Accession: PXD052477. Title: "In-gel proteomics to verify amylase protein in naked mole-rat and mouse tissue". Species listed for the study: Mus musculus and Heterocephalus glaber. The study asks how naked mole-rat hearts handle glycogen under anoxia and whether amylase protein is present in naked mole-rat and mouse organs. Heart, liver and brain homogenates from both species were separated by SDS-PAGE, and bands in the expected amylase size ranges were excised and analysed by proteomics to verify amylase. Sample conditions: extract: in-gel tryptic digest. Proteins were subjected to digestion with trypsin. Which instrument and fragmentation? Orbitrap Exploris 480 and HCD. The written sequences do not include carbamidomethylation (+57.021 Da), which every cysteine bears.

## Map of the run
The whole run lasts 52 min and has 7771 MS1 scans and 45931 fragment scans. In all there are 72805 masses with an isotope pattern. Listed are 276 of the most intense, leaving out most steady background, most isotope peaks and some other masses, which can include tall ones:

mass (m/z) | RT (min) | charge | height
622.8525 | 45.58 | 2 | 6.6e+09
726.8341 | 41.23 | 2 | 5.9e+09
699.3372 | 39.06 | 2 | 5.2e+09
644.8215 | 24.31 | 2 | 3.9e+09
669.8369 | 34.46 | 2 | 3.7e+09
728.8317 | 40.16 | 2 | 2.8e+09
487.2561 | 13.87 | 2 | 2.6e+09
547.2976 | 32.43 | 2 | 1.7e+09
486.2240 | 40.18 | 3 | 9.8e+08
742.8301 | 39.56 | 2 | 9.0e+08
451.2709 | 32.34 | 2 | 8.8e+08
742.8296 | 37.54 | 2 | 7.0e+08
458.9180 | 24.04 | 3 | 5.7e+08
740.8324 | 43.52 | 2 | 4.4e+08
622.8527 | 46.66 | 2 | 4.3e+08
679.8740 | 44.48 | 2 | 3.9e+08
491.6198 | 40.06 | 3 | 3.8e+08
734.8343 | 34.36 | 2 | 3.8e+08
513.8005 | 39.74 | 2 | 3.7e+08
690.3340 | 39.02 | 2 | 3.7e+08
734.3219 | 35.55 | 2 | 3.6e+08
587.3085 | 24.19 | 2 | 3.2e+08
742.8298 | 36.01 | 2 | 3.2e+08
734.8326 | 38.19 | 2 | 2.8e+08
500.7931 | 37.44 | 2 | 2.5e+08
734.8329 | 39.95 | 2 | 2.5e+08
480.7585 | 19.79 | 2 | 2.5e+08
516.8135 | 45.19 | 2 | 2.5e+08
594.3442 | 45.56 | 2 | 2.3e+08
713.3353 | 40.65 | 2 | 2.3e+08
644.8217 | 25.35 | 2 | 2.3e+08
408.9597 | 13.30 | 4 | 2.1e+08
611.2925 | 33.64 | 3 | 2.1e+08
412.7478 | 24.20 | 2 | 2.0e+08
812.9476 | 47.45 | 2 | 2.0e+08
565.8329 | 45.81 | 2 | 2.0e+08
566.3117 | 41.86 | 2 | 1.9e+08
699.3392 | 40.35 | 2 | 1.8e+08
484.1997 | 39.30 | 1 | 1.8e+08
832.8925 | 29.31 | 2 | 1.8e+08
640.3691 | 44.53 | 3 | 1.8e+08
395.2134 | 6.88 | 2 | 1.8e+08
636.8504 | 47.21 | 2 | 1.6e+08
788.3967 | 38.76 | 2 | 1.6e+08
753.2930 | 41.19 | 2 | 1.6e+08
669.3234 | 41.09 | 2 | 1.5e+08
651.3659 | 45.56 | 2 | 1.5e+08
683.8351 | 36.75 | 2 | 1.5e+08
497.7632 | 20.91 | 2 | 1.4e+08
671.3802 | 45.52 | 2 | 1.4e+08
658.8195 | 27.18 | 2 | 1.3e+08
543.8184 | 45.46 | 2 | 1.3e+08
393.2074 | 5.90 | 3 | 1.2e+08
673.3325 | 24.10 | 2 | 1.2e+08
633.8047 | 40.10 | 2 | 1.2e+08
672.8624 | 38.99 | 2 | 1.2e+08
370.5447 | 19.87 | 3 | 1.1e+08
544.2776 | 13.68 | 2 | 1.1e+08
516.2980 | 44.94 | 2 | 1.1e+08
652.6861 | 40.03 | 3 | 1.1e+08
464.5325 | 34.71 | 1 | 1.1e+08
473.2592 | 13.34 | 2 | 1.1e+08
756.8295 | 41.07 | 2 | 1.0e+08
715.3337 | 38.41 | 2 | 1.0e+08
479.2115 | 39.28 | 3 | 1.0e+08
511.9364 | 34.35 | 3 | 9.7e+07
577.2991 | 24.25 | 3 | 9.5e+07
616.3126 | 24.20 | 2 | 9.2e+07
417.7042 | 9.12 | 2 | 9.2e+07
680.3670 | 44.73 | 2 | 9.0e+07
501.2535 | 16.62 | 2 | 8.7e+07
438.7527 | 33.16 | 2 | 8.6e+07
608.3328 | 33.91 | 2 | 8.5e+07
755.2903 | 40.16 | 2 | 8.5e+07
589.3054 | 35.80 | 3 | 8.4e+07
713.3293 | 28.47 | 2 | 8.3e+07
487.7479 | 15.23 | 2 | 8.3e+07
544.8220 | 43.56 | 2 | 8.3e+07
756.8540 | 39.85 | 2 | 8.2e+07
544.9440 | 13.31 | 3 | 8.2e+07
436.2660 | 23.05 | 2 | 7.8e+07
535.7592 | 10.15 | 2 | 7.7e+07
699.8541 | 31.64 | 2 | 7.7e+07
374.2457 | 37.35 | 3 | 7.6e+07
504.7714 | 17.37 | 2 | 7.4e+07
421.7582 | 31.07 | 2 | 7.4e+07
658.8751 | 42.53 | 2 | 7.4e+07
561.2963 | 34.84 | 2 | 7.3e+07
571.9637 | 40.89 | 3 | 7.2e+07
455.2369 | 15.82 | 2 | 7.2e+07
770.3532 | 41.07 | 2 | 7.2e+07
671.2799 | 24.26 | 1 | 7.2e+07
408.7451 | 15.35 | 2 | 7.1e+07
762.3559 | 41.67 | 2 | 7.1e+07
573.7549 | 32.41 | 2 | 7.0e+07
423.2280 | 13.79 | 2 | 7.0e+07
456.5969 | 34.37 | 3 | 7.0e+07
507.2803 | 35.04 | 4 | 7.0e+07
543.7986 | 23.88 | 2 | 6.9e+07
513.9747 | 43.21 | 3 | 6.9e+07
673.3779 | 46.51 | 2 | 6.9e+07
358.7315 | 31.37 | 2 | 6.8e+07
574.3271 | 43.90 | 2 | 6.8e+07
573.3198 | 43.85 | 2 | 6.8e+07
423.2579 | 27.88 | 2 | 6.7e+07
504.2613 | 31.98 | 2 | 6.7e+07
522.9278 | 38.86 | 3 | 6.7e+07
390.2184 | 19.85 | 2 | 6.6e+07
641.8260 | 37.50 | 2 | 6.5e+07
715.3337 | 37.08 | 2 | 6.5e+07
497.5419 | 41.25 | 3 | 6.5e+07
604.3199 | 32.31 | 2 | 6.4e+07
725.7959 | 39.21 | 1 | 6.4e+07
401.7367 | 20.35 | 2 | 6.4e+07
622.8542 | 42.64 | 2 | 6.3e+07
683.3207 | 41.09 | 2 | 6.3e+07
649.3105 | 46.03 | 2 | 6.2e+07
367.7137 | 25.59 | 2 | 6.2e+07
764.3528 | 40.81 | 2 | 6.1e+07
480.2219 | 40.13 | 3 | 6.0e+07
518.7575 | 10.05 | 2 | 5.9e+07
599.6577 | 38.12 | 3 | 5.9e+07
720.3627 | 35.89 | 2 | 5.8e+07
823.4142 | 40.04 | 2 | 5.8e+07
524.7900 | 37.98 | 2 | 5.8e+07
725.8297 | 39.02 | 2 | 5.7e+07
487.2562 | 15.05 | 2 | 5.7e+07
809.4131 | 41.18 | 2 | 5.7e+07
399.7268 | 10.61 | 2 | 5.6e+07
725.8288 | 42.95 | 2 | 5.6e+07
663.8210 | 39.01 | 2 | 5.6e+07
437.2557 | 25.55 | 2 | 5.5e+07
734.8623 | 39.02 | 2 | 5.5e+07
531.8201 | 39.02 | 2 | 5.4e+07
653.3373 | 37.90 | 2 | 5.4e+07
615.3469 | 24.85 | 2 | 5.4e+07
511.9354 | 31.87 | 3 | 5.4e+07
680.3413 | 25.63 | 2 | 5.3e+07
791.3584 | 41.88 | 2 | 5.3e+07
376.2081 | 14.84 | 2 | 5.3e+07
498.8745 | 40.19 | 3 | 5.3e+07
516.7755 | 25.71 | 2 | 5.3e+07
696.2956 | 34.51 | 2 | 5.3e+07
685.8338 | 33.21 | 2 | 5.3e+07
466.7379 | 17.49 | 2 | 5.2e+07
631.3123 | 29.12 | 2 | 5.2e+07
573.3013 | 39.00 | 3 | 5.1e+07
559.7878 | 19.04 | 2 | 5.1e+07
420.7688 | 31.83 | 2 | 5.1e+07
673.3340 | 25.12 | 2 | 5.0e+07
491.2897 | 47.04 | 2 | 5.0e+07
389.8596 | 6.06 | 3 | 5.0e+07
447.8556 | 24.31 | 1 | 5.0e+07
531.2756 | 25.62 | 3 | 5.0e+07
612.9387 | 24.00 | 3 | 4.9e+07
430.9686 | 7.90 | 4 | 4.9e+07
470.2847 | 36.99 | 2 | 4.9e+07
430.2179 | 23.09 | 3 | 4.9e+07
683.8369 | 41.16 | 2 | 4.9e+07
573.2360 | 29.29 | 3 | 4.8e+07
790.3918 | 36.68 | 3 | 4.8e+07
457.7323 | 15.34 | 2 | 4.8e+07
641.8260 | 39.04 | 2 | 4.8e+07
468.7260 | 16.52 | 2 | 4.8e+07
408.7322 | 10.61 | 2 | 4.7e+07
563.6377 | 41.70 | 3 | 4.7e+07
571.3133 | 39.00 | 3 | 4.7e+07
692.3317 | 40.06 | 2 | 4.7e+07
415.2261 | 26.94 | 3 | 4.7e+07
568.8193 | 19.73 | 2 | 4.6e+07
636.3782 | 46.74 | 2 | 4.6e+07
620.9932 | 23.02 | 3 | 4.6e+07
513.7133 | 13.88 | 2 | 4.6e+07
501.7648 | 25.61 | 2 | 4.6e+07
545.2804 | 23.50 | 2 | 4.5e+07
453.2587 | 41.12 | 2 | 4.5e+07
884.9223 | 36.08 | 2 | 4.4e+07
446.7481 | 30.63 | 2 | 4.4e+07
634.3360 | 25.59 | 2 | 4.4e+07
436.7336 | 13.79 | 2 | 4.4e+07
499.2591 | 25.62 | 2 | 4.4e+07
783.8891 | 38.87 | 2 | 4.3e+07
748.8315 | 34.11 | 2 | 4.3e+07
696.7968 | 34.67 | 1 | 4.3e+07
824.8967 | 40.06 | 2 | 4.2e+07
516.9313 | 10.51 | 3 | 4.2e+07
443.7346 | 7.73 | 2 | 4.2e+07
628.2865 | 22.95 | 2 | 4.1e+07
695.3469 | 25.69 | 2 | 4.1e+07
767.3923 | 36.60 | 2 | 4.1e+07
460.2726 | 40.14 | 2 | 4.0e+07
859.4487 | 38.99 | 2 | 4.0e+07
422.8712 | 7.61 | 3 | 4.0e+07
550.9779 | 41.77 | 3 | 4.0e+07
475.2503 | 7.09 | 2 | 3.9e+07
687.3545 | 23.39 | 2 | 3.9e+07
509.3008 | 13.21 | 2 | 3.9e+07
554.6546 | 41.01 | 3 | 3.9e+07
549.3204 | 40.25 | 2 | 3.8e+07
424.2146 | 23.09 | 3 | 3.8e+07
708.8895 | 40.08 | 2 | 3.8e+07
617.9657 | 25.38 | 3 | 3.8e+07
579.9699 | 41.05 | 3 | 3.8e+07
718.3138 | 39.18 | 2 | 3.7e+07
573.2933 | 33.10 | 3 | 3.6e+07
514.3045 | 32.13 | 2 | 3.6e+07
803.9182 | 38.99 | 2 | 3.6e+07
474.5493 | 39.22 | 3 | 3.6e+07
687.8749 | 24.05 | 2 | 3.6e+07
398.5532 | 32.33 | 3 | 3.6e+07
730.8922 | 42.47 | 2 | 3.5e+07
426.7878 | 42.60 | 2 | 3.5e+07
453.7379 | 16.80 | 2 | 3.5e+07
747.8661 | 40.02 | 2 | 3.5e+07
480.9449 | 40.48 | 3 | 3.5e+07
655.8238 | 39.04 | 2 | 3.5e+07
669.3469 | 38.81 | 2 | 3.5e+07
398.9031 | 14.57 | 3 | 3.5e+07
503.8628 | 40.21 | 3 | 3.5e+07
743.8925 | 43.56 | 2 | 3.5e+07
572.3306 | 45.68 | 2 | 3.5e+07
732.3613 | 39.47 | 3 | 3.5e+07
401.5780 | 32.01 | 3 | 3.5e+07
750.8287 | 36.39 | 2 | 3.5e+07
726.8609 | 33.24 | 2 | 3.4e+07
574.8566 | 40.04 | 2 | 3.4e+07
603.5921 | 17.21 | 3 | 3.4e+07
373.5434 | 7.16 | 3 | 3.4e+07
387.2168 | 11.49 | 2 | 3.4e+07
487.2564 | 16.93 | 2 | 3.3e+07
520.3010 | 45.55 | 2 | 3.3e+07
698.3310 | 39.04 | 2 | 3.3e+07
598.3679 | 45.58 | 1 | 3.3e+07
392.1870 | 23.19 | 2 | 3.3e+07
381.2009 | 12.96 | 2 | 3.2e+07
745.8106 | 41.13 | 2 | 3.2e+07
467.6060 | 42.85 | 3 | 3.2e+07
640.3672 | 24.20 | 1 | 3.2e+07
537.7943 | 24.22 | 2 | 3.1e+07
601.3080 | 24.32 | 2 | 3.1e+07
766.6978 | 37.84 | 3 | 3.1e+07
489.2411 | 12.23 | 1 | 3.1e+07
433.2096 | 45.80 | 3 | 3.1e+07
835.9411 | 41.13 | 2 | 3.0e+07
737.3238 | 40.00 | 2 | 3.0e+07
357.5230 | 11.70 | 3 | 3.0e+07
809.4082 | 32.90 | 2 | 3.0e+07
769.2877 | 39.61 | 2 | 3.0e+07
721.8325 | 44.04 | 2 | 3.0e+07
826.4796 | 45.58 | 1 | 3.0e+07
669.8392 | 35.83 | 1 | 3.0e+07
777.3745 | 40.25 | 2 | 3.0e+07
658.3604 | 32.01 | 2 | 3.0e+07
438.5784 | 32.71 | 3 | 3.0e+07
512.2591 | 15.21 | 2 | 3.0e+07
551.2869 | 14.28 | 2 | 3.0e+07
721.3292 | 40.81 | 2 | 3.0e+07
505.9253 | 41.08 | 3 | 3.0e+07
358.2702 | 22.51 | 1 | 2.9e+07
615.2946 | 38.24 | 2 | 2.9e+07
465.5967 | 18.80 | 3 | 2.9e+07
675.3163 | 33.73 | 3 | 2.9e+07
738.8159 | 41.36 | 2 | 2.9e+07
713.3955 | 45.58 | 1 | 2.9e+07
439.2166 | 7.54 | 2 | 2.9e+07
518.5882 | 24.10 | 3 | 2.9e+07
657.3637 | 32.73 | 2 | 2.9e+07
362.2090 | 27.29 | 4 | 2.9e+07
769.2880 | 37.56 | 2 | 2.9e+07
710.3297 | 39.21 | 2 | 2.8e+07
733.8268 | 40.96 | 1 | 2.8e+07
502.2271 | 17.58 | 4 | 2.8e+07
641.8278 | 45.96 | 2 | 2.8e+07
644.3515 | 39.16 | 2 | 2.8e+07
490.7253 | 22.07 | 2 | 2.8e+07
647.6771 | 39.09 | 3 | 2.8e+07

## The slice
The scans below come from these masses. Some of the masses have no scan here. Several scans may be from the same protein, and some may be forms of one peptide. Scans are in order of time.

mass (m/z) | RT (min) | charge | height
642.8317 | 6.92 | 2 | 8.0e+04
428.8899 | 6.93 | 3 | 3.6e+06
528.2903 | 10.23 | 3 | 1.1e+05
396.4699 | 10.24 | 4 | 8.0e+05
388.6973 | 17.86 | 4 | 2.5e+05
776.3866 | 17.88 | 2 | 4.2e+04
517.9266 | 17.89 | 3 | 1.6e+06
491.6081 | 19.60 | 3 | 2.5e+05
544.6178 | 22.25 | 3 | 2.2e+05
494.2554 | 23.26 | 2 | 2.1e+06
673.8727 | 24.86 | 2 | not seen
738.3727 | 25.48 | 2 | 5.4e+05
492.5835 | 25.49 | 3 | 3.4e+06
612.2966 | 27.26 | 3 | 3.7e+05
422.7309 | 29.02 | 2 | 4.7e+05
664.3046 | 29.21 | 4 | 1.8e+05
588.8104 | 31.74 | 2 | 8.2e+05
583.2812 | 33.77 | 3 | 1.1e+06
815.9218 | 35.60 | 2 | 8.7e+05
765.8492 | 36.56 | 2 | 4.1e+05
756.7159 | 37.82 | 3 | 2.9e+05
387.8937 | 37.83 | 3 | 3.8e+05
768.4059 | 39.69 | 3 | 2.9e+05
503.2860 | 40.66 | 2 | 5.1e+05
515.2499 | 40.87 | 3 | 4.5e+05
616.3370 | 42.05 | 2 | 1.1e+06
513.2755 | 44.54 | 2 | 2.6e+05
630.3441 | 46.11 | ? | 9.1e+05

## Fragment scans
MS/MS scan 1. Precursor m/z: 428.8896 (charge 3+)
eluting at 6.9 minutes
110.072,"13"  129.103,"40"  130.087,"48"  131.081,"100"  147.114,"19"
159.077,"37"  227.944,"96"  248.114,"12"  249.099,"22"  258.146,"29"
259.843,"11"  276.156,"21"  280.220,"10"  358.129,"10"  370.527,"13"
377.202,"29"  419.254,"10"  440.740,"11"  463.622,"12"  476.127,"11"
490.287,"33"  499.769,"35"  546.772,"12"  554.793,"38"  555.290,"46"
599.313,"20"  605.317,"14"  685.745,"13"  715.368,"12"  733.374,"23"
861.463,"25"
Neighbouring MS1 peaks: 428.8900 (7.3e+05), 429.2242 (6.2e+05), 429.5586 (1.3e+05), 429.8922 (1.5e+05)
Top hit: SAQHKQDLTEK [near certain, 99%]
Explained peaks: 131.081 -> a2; 130.087 -> y1-NH3; 555.290 -> y9-NH3++; 129.103 -> y1-H2O; 554.793 -> y9-H2O++; 159.077 -> b2; 499.769 -> y8++; 490.287 -> y4; 377.202 -> y3; 258.146 -> y2-H2O; 861.463 -> y7; 733.374 -> y6; 276.156 -> y2; 599.313 -> y10++; 147.114 -> y1; 605.317 -> y5; 110.072 -> imm H; 715.368 -> y6-H2O

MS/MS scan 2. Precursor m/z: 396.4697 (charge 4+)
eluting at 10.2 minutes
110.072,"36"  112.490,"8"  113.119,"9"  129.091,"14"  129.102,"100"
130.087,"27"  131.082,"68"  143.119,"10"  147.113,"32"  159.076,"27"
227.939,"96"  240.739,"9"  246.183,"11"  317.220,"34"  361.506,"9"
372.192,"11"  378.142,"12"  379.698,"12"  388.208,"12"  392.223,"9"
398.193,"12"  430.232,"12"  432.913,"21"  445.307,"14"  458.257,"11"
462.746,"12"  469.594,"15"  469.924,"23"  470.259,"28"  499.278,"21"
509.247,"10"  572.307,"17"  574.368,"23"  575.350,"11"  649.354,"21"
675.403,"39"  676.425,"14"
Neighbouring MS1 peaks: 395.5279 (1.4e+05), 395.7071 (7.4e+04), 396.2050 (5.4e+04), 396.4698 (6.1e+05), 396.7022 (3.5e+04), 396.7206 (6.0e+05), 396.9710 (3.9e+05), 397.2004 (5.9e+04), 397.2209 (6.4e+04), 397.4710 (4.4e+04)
Relative to scan 1, the neutral mass is about 298.20 Da heavier. Recurring here: that scan's b2 and y1. Moved by the same mass: that scan's y3 to 675.403 (y6 here).
Top hit: SAQHKQDLTEKAVK [near certain, 98%]
Explained peaks: 129.102 -> y1-H2O; 131.082 -> a2; 675.403 -> y6; 110.072 -> imm H; 317.220 -> y3; 147.113 -> y1; 159.076 -> b2; 130.087 -> y1-NH3; 432.913 -> y11+++; 499.278 -> y13+++; 445.307 -> y4; 430.232 -> internal-TEKA; 398.193 -> b7++; 246.183 -> y2; 509.247 -> internal-HKQD

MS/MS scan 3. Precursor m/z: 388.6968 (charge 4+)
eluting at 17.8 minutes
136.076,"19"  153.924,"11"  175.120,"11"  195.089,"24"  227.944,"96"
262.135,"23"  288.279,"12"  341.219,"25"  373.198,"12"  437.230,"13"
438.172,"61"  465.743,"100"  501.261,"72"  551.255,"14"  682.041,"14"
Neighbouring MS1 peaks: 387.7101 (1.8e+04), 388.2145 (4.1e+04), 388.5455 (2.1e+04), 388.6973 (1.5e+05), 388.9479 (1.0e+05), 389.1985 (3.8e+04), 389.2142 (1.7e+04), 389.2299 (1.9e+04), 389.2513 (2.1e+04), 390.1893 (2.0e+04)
Top hit: GHQDLAGQRDELGR [near certain, 99%]
Explained peaks: 465.743 -> y8++; 501.261 -> y9++; 438.172 -> b4; 195.089 -> b2; 551.255 -> b5; 437.230 -> y7++; 373.198 -> y6++; 175.120 -> y1

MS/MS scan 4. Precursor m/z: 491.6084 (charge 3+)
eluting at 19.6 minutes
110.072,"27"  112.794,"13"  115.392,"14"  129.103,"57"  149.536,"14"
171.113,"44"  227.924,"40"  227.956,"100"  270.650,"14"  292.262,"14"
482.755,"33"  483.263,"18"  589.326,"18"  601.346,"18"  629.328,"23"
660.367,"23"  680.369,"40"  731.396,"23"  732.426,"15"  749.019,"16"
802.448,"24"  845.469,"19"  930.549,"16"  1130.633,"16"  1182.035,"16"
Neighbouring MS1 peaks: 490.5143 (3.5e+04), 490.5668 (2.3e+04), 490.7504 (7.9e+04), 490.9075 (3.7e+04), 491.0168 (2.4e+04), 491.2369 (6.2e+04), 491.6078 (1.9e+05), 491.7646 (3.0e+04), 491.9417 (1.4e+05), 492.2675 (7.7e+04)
Top hit: LGATAEKAAAVGTANK [near certain, 99%]
Explained peaks: 129.103 -> y1-H2O; 171.113 -> b2; 680.369 -> y15++; 802.448 -> y9; 731.396 -> y8; 660.367 -> y7; 589.326 -> y6; 1130.633 -> y12; 930.549 -> y10

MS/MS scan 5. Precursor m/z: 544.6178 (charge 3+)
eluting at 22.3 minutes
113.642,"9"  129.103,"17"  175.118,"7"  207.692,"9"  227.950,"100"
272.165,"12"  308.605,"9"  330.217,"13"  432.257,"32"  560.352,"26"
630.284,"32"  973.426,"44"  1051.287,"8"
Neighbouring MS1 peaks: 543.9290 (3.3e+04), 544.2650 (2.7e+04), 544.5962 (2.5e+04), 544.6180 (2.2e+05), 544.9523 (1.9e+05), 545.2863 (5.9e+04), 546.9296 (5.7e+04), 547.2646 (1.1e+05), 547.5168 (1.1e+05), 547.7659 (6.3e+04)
Top hit: RSQEEIDDVKASVR [very likely, 90%]
Explained peaks: 973.426 -> b8; 630.284 -> b5; 432.257 -> y4; 560.352 -> y5; 330.217 -> y6++; 272.165 -> y5-NH3++; 175.118 -> y1

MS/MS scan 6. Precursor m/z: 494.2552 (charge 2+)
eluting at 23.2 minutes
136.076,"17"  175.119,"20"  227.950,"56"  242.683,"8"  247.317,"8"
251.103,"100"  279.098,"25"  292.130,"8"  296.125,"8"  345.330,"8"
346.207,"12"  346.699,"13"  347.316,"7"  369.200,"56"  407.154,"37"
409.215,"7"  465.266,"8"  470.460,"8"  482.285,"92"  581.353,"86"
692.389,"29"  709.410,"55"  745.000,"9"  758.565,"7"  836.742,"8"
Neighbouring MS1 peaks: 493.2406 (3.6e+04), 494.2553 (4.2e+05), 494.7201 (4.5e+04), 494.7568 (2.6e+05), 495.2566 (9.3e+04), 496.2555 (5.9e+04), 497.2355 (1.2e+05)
Top hit: DYQVLGHR [near certain, 99%]
Explained peaks: 251.103 -> a2; 482.285 -> y4; 581.353 -> y5; 369.200 -> y3; 709.410 -> y6; 407.154 -> b3; 692.389 -> y6-NH3; 279.098 -> b2; 175.119 -> y1; 136.076 -> imm Y; 346.699 -> y6-NH3++; 292.130 -> internal-YQ

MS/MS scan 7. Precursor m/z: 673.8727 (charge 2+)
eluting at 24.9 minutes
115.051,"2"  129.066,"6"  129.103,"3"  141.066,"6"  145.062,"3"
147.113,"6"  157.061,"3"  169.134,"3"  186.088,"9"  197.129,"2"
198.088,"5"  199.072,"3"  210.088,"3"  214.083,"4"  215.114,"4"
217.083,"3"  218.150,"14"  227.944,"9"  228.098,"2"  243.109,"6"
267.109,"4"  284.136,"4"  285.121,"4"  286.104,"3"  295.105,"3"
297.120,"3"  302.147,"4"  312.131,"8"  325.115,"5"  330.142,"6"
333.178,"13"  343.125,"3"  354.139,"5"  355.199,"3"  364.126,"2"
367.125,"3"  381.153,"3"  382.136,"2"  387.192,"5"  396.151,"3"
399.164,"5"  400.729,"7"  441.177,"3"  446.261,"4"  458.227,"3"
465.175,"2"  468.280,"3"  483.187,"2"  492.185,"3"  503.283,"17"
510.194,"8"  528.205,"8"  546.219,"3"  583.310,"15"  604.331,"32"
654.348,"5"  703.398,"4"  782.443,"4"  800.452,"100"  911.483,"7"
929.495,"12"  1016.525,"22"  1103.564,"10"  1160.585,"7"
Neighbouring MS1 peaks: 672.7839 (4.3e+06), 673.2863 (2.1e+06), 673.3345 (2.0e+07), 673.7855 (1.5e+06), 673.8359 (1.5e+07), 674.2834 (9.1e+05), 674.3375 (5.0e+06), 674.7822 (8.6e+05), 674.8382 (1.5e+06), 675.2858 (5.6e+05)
Top hit: not identified

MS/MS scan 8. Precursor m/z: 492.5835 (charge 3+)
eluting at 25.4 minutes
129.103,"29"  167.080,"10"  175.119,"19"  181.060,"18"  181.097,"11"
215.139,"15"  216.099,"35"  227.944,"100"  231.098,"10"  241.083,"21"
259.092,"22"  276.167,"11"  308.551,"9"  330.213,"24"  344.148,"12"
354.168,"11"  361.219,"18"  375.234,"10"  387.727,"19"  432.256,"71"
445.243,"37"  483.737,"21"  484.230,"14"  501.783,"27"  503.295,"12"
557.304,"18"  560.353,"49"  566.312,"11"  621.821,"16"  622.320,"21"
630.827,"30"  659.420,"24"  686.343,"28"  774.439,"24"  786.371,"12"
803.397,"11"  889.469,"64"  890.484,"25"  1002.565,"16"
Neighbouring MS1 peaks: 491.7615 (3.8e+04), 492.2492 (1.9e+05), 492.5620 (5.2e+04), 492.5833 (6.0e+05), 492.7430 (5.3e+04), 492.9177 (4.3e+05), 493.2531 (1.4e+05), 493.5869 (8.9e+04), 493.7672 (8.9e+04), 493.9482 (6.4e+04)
Against scan 5, the neutral mass is about 156.10 Da lighter. Shared peaks include that scan's y1, y4, y5 and y6++.
Top hit: SQEEIDDVKASVR [near certain, 99%]
Explained peaks: 432.256 -> y4; 889.469 -> y8; 560.353 -> y5; 445.243 -> y8++; 216.099 -> b2; 630.827 -> y11++; 686.343 -> y12-NH3++; 501.783 -> y9++; 659.420 -> y6; 774.439 -> y7; 330.213 -> y6++; 259.092 -> internal-EE; 241.083 -> internal-EE-H2O; 622.320 -> y11-NH3++; 387.727 -> y7++; 175.119 -> y1; 361.219 -> y3; 557.304 -> y10-H2O++; 1002.565 -> y9; 621.821 -> y11-H2O++; 344.148 -> internal-IDD; 566.312 -> y10++; 231.098 -> internal-EE-CO

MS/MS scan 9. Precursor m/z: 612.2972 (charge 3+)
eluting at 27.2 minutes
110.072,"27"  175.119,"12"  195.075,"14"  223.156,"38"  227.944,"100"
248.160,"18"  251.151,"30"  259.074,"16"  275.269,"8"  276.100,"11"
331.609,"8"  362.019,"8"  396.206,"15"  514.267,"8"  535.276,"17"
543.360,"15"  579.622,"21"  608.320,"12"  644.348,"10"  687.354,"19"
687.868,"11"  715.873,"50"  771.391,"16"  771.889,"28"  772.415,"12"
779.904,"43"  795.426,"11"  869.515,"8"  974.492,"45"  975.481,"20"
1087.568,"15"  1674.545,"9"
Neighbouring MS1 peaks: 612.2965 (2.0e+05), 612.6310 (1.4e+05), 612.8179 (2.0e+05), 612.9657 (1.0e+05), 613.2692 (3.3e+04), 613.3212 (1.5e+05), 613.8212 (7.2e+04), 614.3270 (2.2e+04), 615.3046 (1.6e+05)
Top hit: EM[Oxidation]QGSAQSRGEDLAALR [very likely, 90%]
Explained peaks: 715.873 -> y14++; 779.904 -> y15++; 771.889 -> y15-NH3++ iso1; 687.354 -> y13++; 771.391 -> y15-NH3++; 259.074 -> b2-H2O; 543.360 -> y5; 1087.568 -> y10; 175.119 -> y1; 608.320 -> y11++

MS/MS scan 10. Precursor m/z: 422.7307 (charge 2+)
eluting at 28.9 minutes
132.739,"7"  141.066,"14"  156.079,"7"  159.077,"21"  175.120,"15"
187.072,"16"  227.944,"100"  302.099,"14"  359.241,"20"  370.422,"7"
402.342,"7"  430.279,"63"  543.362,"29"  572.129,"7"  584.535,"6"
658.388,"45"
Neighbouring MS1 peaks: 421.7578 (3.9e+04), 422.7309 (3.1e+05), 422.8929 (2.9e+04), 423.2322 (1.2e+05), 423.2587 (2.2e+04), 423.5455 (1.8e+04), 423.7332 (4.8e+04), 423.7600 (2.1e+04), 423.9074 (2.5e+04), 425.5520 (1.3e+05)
Top hit: GEDLAALR [near certain, 99%]
Explained peaks: 430.279 -> y4; 658.388 -> y6; 543.362 -> y5; 159.077 -> a2; 359.241 -> y3; 187.072 -> b2; 175.120 -> y1; 302.099 -> b3

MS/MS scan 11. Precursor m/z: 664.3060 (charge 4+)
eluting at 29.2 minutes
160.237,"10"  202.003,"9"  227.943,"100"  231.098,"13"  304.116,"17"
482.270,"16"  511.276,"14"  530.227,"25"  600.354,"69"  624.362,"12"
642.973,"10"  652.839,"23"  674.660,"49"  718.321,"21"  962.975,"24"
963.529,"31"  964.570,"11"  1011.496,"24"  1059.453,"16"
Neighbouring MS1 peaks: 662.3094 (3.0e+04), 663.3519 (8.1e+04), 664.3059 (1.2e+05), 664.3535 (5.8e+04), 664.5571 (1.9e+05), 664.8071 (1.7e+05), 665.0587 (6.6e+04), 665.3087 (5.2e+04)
Top hit: SDTEAEPPEEQHPEDPELLHQAR [very likely, 90%]
Explained peaks: 674.660 -> y17+++; 963.529 -> y8; 1011.496 -> y17++; 962.975 -> y16++; 652.839 -> y11++; 718.321 -> internal-PPEEQH; 304.116 -> b3; 482.270 -> y8++; 511.276 -> y4; 231.098 -> internal-TE; 624.362 -> y5

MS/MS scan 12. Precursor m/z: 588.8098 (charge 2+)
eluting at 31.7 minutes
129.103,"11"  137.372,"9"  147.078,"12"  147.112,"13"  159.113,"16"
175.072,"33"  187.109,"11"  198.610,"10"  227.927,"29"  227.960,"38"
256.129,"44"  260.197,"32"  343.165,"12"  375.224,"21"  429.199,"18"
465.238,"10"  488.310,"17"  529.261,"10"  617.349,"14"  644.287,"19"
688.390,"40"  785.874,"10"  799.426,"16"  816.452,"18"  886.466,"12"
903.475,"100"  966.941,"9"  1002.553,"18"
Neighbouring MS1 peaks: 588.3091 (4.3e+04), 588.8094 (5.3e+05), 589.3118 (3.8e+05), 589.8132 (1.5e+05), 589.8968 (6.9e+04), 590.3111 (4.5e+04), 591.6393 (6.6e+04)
Top hit: SSVSQAELDLK [near certain, 99%]
Explained peaks: 903.475 -> y8; 256.129 -> b3-H2O; 688.390 -> y6; 175.072 -> b2; 260.197 -> y2; 375.224 -> y3; 816.452 -> y7; 1002.553 -> y9; 429.199 -> internal-AELD; 488.310 -> y4; 799.426 -> y7-NH3; 159.113 -> internal-SV-CO; 617.349 -> y5; 147.112 -> y1; 886.466 -> y8-NH3; 343.165 -> b4-H2O; 147.078 -> a2; 187.109 -> internal-SV; 129.103 -> y1-H2O

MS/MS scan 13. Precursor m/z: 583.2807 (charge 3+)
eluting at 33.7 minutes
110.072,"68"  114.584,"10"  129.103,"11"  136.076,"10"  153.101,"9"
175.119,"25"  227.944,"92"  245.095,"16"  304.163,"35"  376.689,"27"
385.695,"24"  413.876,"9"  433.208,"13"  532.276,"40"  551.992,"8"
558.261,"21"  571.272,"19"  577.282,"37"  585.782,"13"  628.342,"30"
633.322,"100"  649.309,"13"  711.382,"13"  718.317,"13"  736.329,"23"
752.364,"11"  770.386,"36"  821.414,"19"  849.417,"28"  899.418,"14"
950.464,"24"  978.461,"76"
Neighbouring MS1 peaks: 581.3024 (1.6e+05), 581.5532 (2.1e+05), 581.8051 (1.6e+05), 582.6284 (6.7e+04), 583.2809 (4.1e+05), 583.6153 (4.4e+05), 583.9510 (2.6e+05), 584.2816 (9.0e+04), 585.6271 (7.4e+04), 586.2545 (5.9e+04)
Top hit: ERDFTSLEHTVEER [near certain, 99%]
Explained peaks: 633.322 -> y5; 978.461 -> b8; 110.072 -> imm H; 532.276 -> y4; 577.282 -> prec-H2O+++; 770.386 -> y6; 304.163 -> y2; 849.417 -> b7; 376.689 -> y6-H2O++; 175.119 -> y1; 950.464 -> a8; 385.695 -> y6++; 736.329 -> b6; 558.261 -> b9++; 821.414 -> a7; 899.418 -> y7; 433.208 -> y3; 718.317 -> b6-H2O; 649.309 -> b11-H2O++; 752.364 -> y6-H2O

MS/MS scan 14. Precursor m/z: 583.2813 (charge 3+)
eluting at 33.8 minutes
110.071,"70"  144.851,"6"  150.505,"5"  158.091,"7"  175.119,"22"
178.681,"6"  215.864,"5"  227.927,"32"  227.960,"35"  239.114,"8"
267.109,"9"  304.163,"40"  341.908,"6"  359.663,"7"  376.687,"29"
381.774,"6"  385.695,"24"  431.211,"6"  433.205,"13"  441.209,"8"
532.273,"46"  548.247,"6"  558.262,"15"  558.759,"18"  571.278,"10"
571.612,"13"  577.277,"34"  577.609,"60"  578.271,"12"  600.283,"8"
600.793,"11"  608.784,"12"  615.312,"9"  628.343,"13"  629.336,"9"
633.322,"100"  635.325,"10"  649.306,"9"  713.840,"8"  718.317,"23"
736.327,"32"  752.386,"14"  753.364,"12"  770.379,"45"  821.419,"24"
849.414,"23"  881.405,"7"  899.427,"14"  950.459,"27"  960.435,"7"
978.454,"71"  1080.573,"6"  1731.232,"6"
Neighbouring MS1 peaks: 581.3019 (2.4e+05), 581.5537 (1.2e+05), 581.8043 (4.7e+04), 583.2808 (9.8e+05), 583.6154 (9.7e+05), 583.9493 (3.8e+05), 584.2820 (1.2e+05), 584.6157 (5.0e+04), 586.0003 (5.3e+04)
Same precursor as scan 13 and at about the same time. The peaks in common include scan 13's y1, y2, y3, y4, y5, y6, y6++ and y7.
Top hit: ERDFTSLEHTVEER [near certain, 99%]
Explained peaks: 633.322 -> y5; 978.454 -> b8; 110.071 -> imm H; 577.609 -> prec-NH3+++; 532.273 -> y4; 770.379 -> y6; 304.163 -> y2; 577.277 -> prec-H2O+++; 736.327 -> b6; 376.687 -> y6-H2O++; 950.459 -> a8; 385.695 -> y6++; 821.419 -> a7; 849.414 -> b7; 718.317 -> b6-H2O; 175.119 -> y1; 558.759 -> b9++ iso1; 558.262 -> b9++; 899.427 -> y7; 433.205 -> y3; 753.364 -> y6-NH3; 608.784 -> b10++; 600.793 -> y10++; 267.109 -> internal-EH; 615.312 -> y5-H2O; 239.114 -> internal-HT; 713.840 -> b12-H2O++; 441.209 -> y7-H2O++; 960.435 -> b8-H2O; 158.091 -> y1-NH3; 359.663 -> b6-H2O++; 881.405 -> y7-H2O; 548.247 -> b4

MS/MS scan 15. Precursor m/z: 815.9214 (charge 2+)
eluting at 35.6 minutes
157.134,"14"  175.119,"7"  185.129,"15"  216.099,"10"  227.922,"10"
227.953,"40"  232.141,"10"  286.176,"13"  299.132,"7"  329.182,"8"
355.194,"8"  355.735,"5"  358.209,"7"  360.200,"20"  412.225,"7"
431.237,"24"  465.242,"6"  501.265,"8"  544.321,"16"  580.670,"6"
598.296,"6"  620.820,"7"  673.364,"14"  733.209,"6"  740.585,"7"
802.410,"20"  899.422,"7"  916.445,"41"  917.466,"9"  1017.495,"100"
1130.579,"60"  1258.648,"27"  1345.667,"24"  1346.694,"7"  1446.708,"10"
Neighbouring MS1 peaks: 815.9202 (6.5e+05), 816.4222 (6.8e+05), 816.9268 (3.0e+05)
Top hit: ALTSQLTNEELAQGR [near certain, 99%]
Explained peaks: 1017.495 -> y9; 1130.579 -> y10; 916.445 -> y8; 1258.648 -> y11; 431.237 -> y4; 1345.667 -> y12; 802.410 -> y7; 360.200 -> y3; 544.321 -> y5; 185.129 -> b2; 673.364 -> y6; 157.134 -> a2; 286.176 -> b3; 232.141 -> y2; 216.099 -> internal-SQ; 1446.708 -> y13; 501.265 -> b5; 355.194 -> b4-H2O; 329.182 -> internal-SQL; 620.820 -> y11-H2O++; 899.422 -> y8-NH3; 175.119 -> y1

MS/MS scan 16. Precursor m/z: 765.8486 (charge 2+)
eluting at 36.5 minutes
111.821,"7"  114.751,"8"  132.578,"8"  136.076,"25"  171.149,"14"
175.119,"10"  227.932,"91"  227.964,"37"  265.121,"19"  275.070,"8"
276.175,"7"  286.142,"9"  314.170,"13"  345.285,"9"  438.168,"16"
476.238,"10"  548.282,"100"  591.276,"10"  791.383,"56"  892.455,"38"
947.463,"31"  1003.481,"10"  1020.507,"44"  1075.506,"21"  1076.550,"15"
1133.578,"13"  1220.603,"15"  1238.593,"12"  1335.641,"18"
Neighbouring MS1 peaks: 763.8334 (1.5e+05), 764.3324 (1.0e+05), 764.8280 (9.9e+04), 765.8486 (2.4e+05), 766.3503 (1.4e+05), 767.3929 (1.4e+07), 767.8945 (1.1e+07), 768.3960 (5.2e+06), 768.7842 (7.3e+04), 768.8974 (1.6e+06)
Top hit: EYYGAGVAGDPEFR [very likely, 90%]
Explained peaks: 548.282 -> y4; 791.383 -> y7; 947.463 -> y9; 136.076 -> imm Y; 1075.506 -> y11; 265.121 -> a2; 438.168 -> b3-H2O; 1238.593 -> y12; 175.119 -> y1

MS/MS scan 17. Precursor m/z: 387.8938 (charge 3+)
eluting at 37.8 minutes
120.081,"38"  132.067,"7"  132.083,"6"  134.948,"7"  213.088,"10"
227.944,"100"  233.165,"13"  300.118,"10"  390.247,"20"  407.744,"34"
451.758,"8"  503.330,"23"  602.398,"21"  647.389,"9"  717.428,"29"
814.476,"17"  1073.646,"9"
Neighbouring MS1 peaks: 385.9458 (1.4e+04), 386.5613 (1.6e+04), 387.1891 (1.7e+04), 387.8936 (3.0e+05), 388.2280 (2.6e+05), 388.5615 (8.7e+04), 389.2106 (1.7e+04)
Top hit: LFSPDVLSKR [near certain, 99%]
Explained peaks: 120.081 -> imm F; 407.744 -> y7++; 717.428 -> y6; 503.330 -> y4; 602.398 -> y5; 390.247 -> y3; 814.476 -> y7; 233.165 -> a2; 300.118 -> internal-SPD; 213.088 -> internal-PD

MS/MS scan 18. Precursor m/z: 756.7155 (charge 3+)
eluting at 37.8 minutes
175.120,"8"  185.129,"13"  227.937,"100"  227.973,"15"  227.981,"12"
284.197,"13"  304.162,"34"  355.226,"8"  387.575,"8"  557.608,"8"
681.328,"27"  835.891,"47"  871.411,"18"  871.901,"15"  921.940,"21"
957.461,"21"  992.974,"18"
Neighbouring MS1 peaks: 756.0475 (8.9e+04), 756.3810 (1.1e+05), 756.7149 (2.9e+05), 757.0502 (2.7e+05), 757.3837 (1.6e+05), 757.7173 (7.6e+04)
Top hit: LAVAATAPPDAPNREEVFDER [very likely, 90%]
Explained peaks: 835.891 -> y14++; 304.162 -> y2; 681.328 -> y11++; 957.461 -> y17++; 921.940 -> y16++; 992.974 -> y18++; 871.411 -> y15++; 284.197 -> b3; 185.129 -> b2; 175.120 -> y1

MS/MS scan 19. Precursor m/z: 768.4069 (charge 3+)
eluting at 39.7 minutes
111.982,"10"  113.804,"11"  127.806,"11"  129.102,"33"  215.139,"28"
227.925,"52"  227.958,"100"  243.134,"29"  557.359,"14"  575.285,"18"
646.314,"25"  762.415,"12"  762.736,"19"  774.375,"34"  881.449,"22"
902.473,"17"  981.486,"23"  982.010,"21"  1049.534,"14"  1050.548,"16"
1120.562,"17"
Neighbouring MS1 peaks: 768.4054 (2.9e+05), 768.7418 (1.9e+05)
Top hit: ELVSLKQEQQAFKQAAEAER [very likely, 90%]
Explained peaks: 774.375 -> y7; 243.134 -> b2; 215.139 -> a2; 646.314 -> y6; 881.449 -> y15++; 762.736 -> prec-NH3+++; 575.285 -> y5; 1120.562 -> y10; 902.473 -> y8; 1049.534 -> y9; 762.415 -> prec-H2O+++

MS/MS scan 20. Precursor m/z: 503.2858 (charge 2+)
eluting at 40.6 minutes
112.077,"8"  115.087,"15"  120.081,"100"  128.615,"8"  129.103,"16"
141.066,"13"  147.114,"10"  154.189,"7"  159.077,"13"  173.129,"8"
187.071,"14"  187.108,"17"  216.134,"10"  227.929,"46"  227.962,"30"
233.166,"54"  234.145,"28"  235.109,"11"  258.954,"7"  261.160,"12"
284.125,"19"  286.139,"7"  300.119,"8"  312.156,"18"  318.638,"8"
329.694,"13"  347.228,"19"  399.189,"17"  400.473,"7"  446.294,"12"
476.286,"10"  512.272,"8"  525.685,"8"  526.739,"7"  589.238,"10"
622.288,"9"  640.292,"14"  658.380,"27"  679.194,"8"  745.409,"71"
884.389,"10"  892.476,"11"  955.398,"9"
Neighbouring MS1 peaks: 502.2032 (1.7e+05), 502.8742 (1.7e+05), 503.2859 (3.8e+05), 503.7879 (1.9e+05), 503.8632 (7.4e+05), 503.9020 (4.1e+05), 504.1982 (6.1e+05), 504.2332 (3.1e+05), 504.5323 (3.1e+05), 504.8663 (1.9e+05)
Against scan 17, the neutral mass is about 156.10 Da lighter. Moved by the same mass, divided by the ion's charge: scan 17's y3 to 234.145 (y2 here), y4 to 347.228 (y3 here), y5 to 446.294 (y4 here), y7 to 658.380 (y6 here), y7++ to 329.694 (y6++ here).
Top hit: LFSPDVLSK [near certain, 99%]
Explained peaks: 120.081 -> imm F; 745.409 -> y7; 233.166 -> a2; 234.145 -> y2; 658.380 -> y6; 347.228 -> y3; 312.156 -> internal-PDV; 399.189 -> internal-SPDV; 129.103 -> y1-H2O; 329.694 -> y6++; 261.160 -> b2; 446.294 -> y4; 235.109 -> internal-FS; 892.476 -> y8; 216.134 -> y2-H2O; 147.114 -> y1; 300.119 -> internal-SPD; 512.272 -> internal-PDVLS

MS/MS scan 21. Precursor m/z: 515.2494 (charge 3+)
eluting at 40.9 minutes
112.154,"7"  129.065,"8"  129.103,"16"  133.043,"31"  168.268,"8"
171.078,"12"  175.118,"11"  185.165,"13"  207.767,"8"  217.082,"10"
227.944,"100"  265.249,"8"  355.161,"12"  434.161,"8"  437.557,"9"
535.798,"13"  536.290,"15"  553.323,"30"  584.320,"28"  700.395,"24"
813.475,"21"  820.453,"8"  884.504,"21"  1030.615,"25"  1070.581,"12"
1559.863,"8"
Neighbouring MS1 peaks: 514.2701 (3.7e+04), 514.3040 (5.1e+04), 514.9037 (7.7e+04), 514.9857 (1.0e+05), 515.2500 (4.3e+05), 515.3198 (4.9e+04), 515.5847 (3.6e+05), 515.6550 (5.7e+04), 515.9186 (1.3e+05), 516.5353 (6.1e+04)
Top hit: TDCPGEALFHQLR [near certain, 99%]
Explained peaks: 133.043 -> imm C(cam); 553.323 -> y4; 584.320 -> y10++; 700.395 -> y5; 884.504 -> y7; 813.475 -> y6; 536.290 -> y4-NH3; 535.798 -> y9++; 1070.581 -> y9; 355.161 -> internal-PGEA; 175.118 -> y1; 217.082 -> b2

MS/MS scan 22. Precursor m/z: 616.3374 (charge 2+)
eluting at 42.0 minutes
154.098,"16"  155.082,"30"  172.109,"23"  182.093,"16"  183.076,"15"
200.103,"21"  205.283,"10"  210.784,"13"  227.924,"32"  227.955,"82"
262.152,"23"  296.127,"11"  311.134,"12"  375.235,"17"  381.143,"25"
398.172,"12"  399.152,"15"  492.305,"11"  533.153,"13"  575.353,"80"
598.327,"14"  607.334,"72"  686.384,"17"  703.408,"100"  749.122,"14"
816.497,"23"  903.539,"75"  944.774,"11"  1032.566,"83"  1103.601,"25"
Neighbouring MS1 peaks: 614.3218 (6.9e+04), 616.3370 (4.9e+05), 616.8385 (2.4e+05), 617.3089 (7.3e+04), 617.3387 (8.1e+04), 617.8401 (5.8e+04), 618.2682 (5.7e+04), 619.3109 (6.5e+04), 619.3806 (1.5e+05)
Top hit: QAESLQSLLSR [near certain, 99%]
Explained peaks: 703.408 -> y6; 1032.566 -> y9; 575.353 -> y5; 903.539 -> y8; 607.334 -> prec-H2O++; 1103.601 -> y10; 816.497 -> y7; 172.109 -> a2; 262.152 -> y2; 200.103 -> b2; 375.235 -> y3; 686.384 -> y6-NH3; 182.093 -> b2-H2O; 399.152 -> b4-NH3; 183.076 -> b2-NH3; 311.134 -> b3-H2O; 398.172 -> b4-H2O

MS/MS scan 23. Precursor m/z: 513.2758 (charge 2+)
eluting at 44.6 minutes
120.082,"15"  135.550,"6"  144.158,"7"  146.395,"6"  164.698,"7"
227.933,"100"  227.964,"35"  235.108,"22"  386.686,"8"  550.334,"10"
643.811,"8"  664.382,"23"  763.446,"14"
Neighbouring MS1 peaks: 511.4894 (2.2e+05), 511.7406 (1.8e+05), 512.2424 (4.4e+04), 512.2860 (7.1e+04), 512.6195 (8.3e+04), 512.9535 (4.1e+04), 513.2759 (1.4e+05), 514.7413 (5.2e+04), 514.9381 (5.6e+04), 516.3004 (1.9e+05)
Top hit: DFVNYLVR [very likely, 90%]
Explained peaks: 664.382 -> y5; 235.108 -> a2; 120.082 -> imm F; 763.446 -> y6; 550.334 -> y4

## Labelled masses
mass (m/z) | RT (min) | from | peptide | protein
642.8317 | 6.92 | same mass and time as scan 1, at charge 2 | SAQHKQDLTEK | Ckap4
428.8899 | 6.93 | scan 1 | SAQHKQDLTEK | Ckap4
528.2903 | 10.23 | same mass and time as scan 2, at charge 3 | SAQHKQDLTEKAVK | Ckap4
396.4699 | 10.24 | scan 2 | SAQHKQDLTEKAVK | Ckap4
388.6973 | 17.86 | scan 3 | GHQDLAGQRDELGR | Ckap4
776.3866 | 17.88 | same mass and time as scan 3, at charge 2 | GHQDLAGQRDELGR | Ckap4
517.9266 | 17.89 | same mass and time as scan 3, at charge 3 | GHQDLAGQRDELGR | Ckap4
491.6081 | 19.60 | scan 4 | LGATAEKAAAVGTANK | Vcl
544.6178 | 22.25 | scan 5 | RSQEEIDDVKASVR | Ckap4
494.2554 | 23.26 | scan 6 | DYQVLGHR | Pglyrp2
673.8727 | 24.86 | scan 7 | unlabelled | -
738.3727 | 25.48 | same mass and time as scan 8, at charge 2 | SQEEIDDVKASVR | Ckap4
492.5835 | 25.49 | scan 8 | SQEEIDDVKASVR | Ckap4
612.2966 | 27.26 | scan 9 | EM[Oxidation]QGSAQSRGEDLAALR | Ckap4
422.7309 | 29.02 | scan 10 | GEDLAALR | Ckap4
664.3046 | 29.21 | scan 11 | SDTEAEPPEEQHPEDPELLHQAR | SYAP1
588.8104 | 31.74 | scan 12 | SSVSQAELDLK | Ckap4
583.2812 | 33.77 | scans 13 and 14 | ERDFTSLEHTVEER | Ckap4
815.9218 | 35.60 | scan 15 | ALTSQLTNEELAQGR | Me2
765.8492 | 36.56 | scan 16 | EYYGAGVAGDPEFR | Pglyrp2
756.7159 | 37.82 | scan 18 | LAVAATAPPDAPNREEVFDER | Vcl
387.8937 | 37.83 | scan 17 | LFSPDVLSKR | Pcyox1
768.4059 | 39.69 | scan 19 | ELVSLKQEQQAFKQAAEAER | Ckap4
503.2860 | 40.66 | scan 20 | LFSPDVLSK | Pcyox1
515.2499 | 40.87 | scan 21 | TDCPGEALFHQLR | Pglyrp2
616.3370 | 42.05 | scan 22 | QAESLQSLLSR | Ckap4
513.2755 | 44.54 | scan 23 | DFVNYLVR | Dhx9
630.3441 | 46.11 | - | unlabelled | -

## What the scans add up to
- Scans 1, 2, 3, 5, 8, 9, 10, 12, 13, 14, 19 and 22: 11 peptides of Cytoskeleton-associated protein 4 (Ckap4, A0AAX6P792, Heterocephalus glaber). These scans cover residues 353-366, 391-404, 440-453, 474-504, 520-539, 623-633 and 731-741 of its 792 residues.
- Scans 4 and 18: 2 peptides of Vinculin (Vcl, Q64727, Mus musculus). These scans cover residues 609-629 and 640-655 of its 1066 residues.
- Scans 6, 16 and 21: 3 peptides of N-acetylmuramoyl-L-alanine amidase (Pglyrp2, A0AAX6QEX9, Heterocephalus glaber). These scans cover residues 276-289, 490-497 and 502-514 of its 524 residues.
- Scans 17 and 20: 2 peptides of Prenylcysteine oxidase 1 (Pcyox1, G5C6V3, Heterocephalus glaber). These scans cover residues 407-416 of its 505 residues.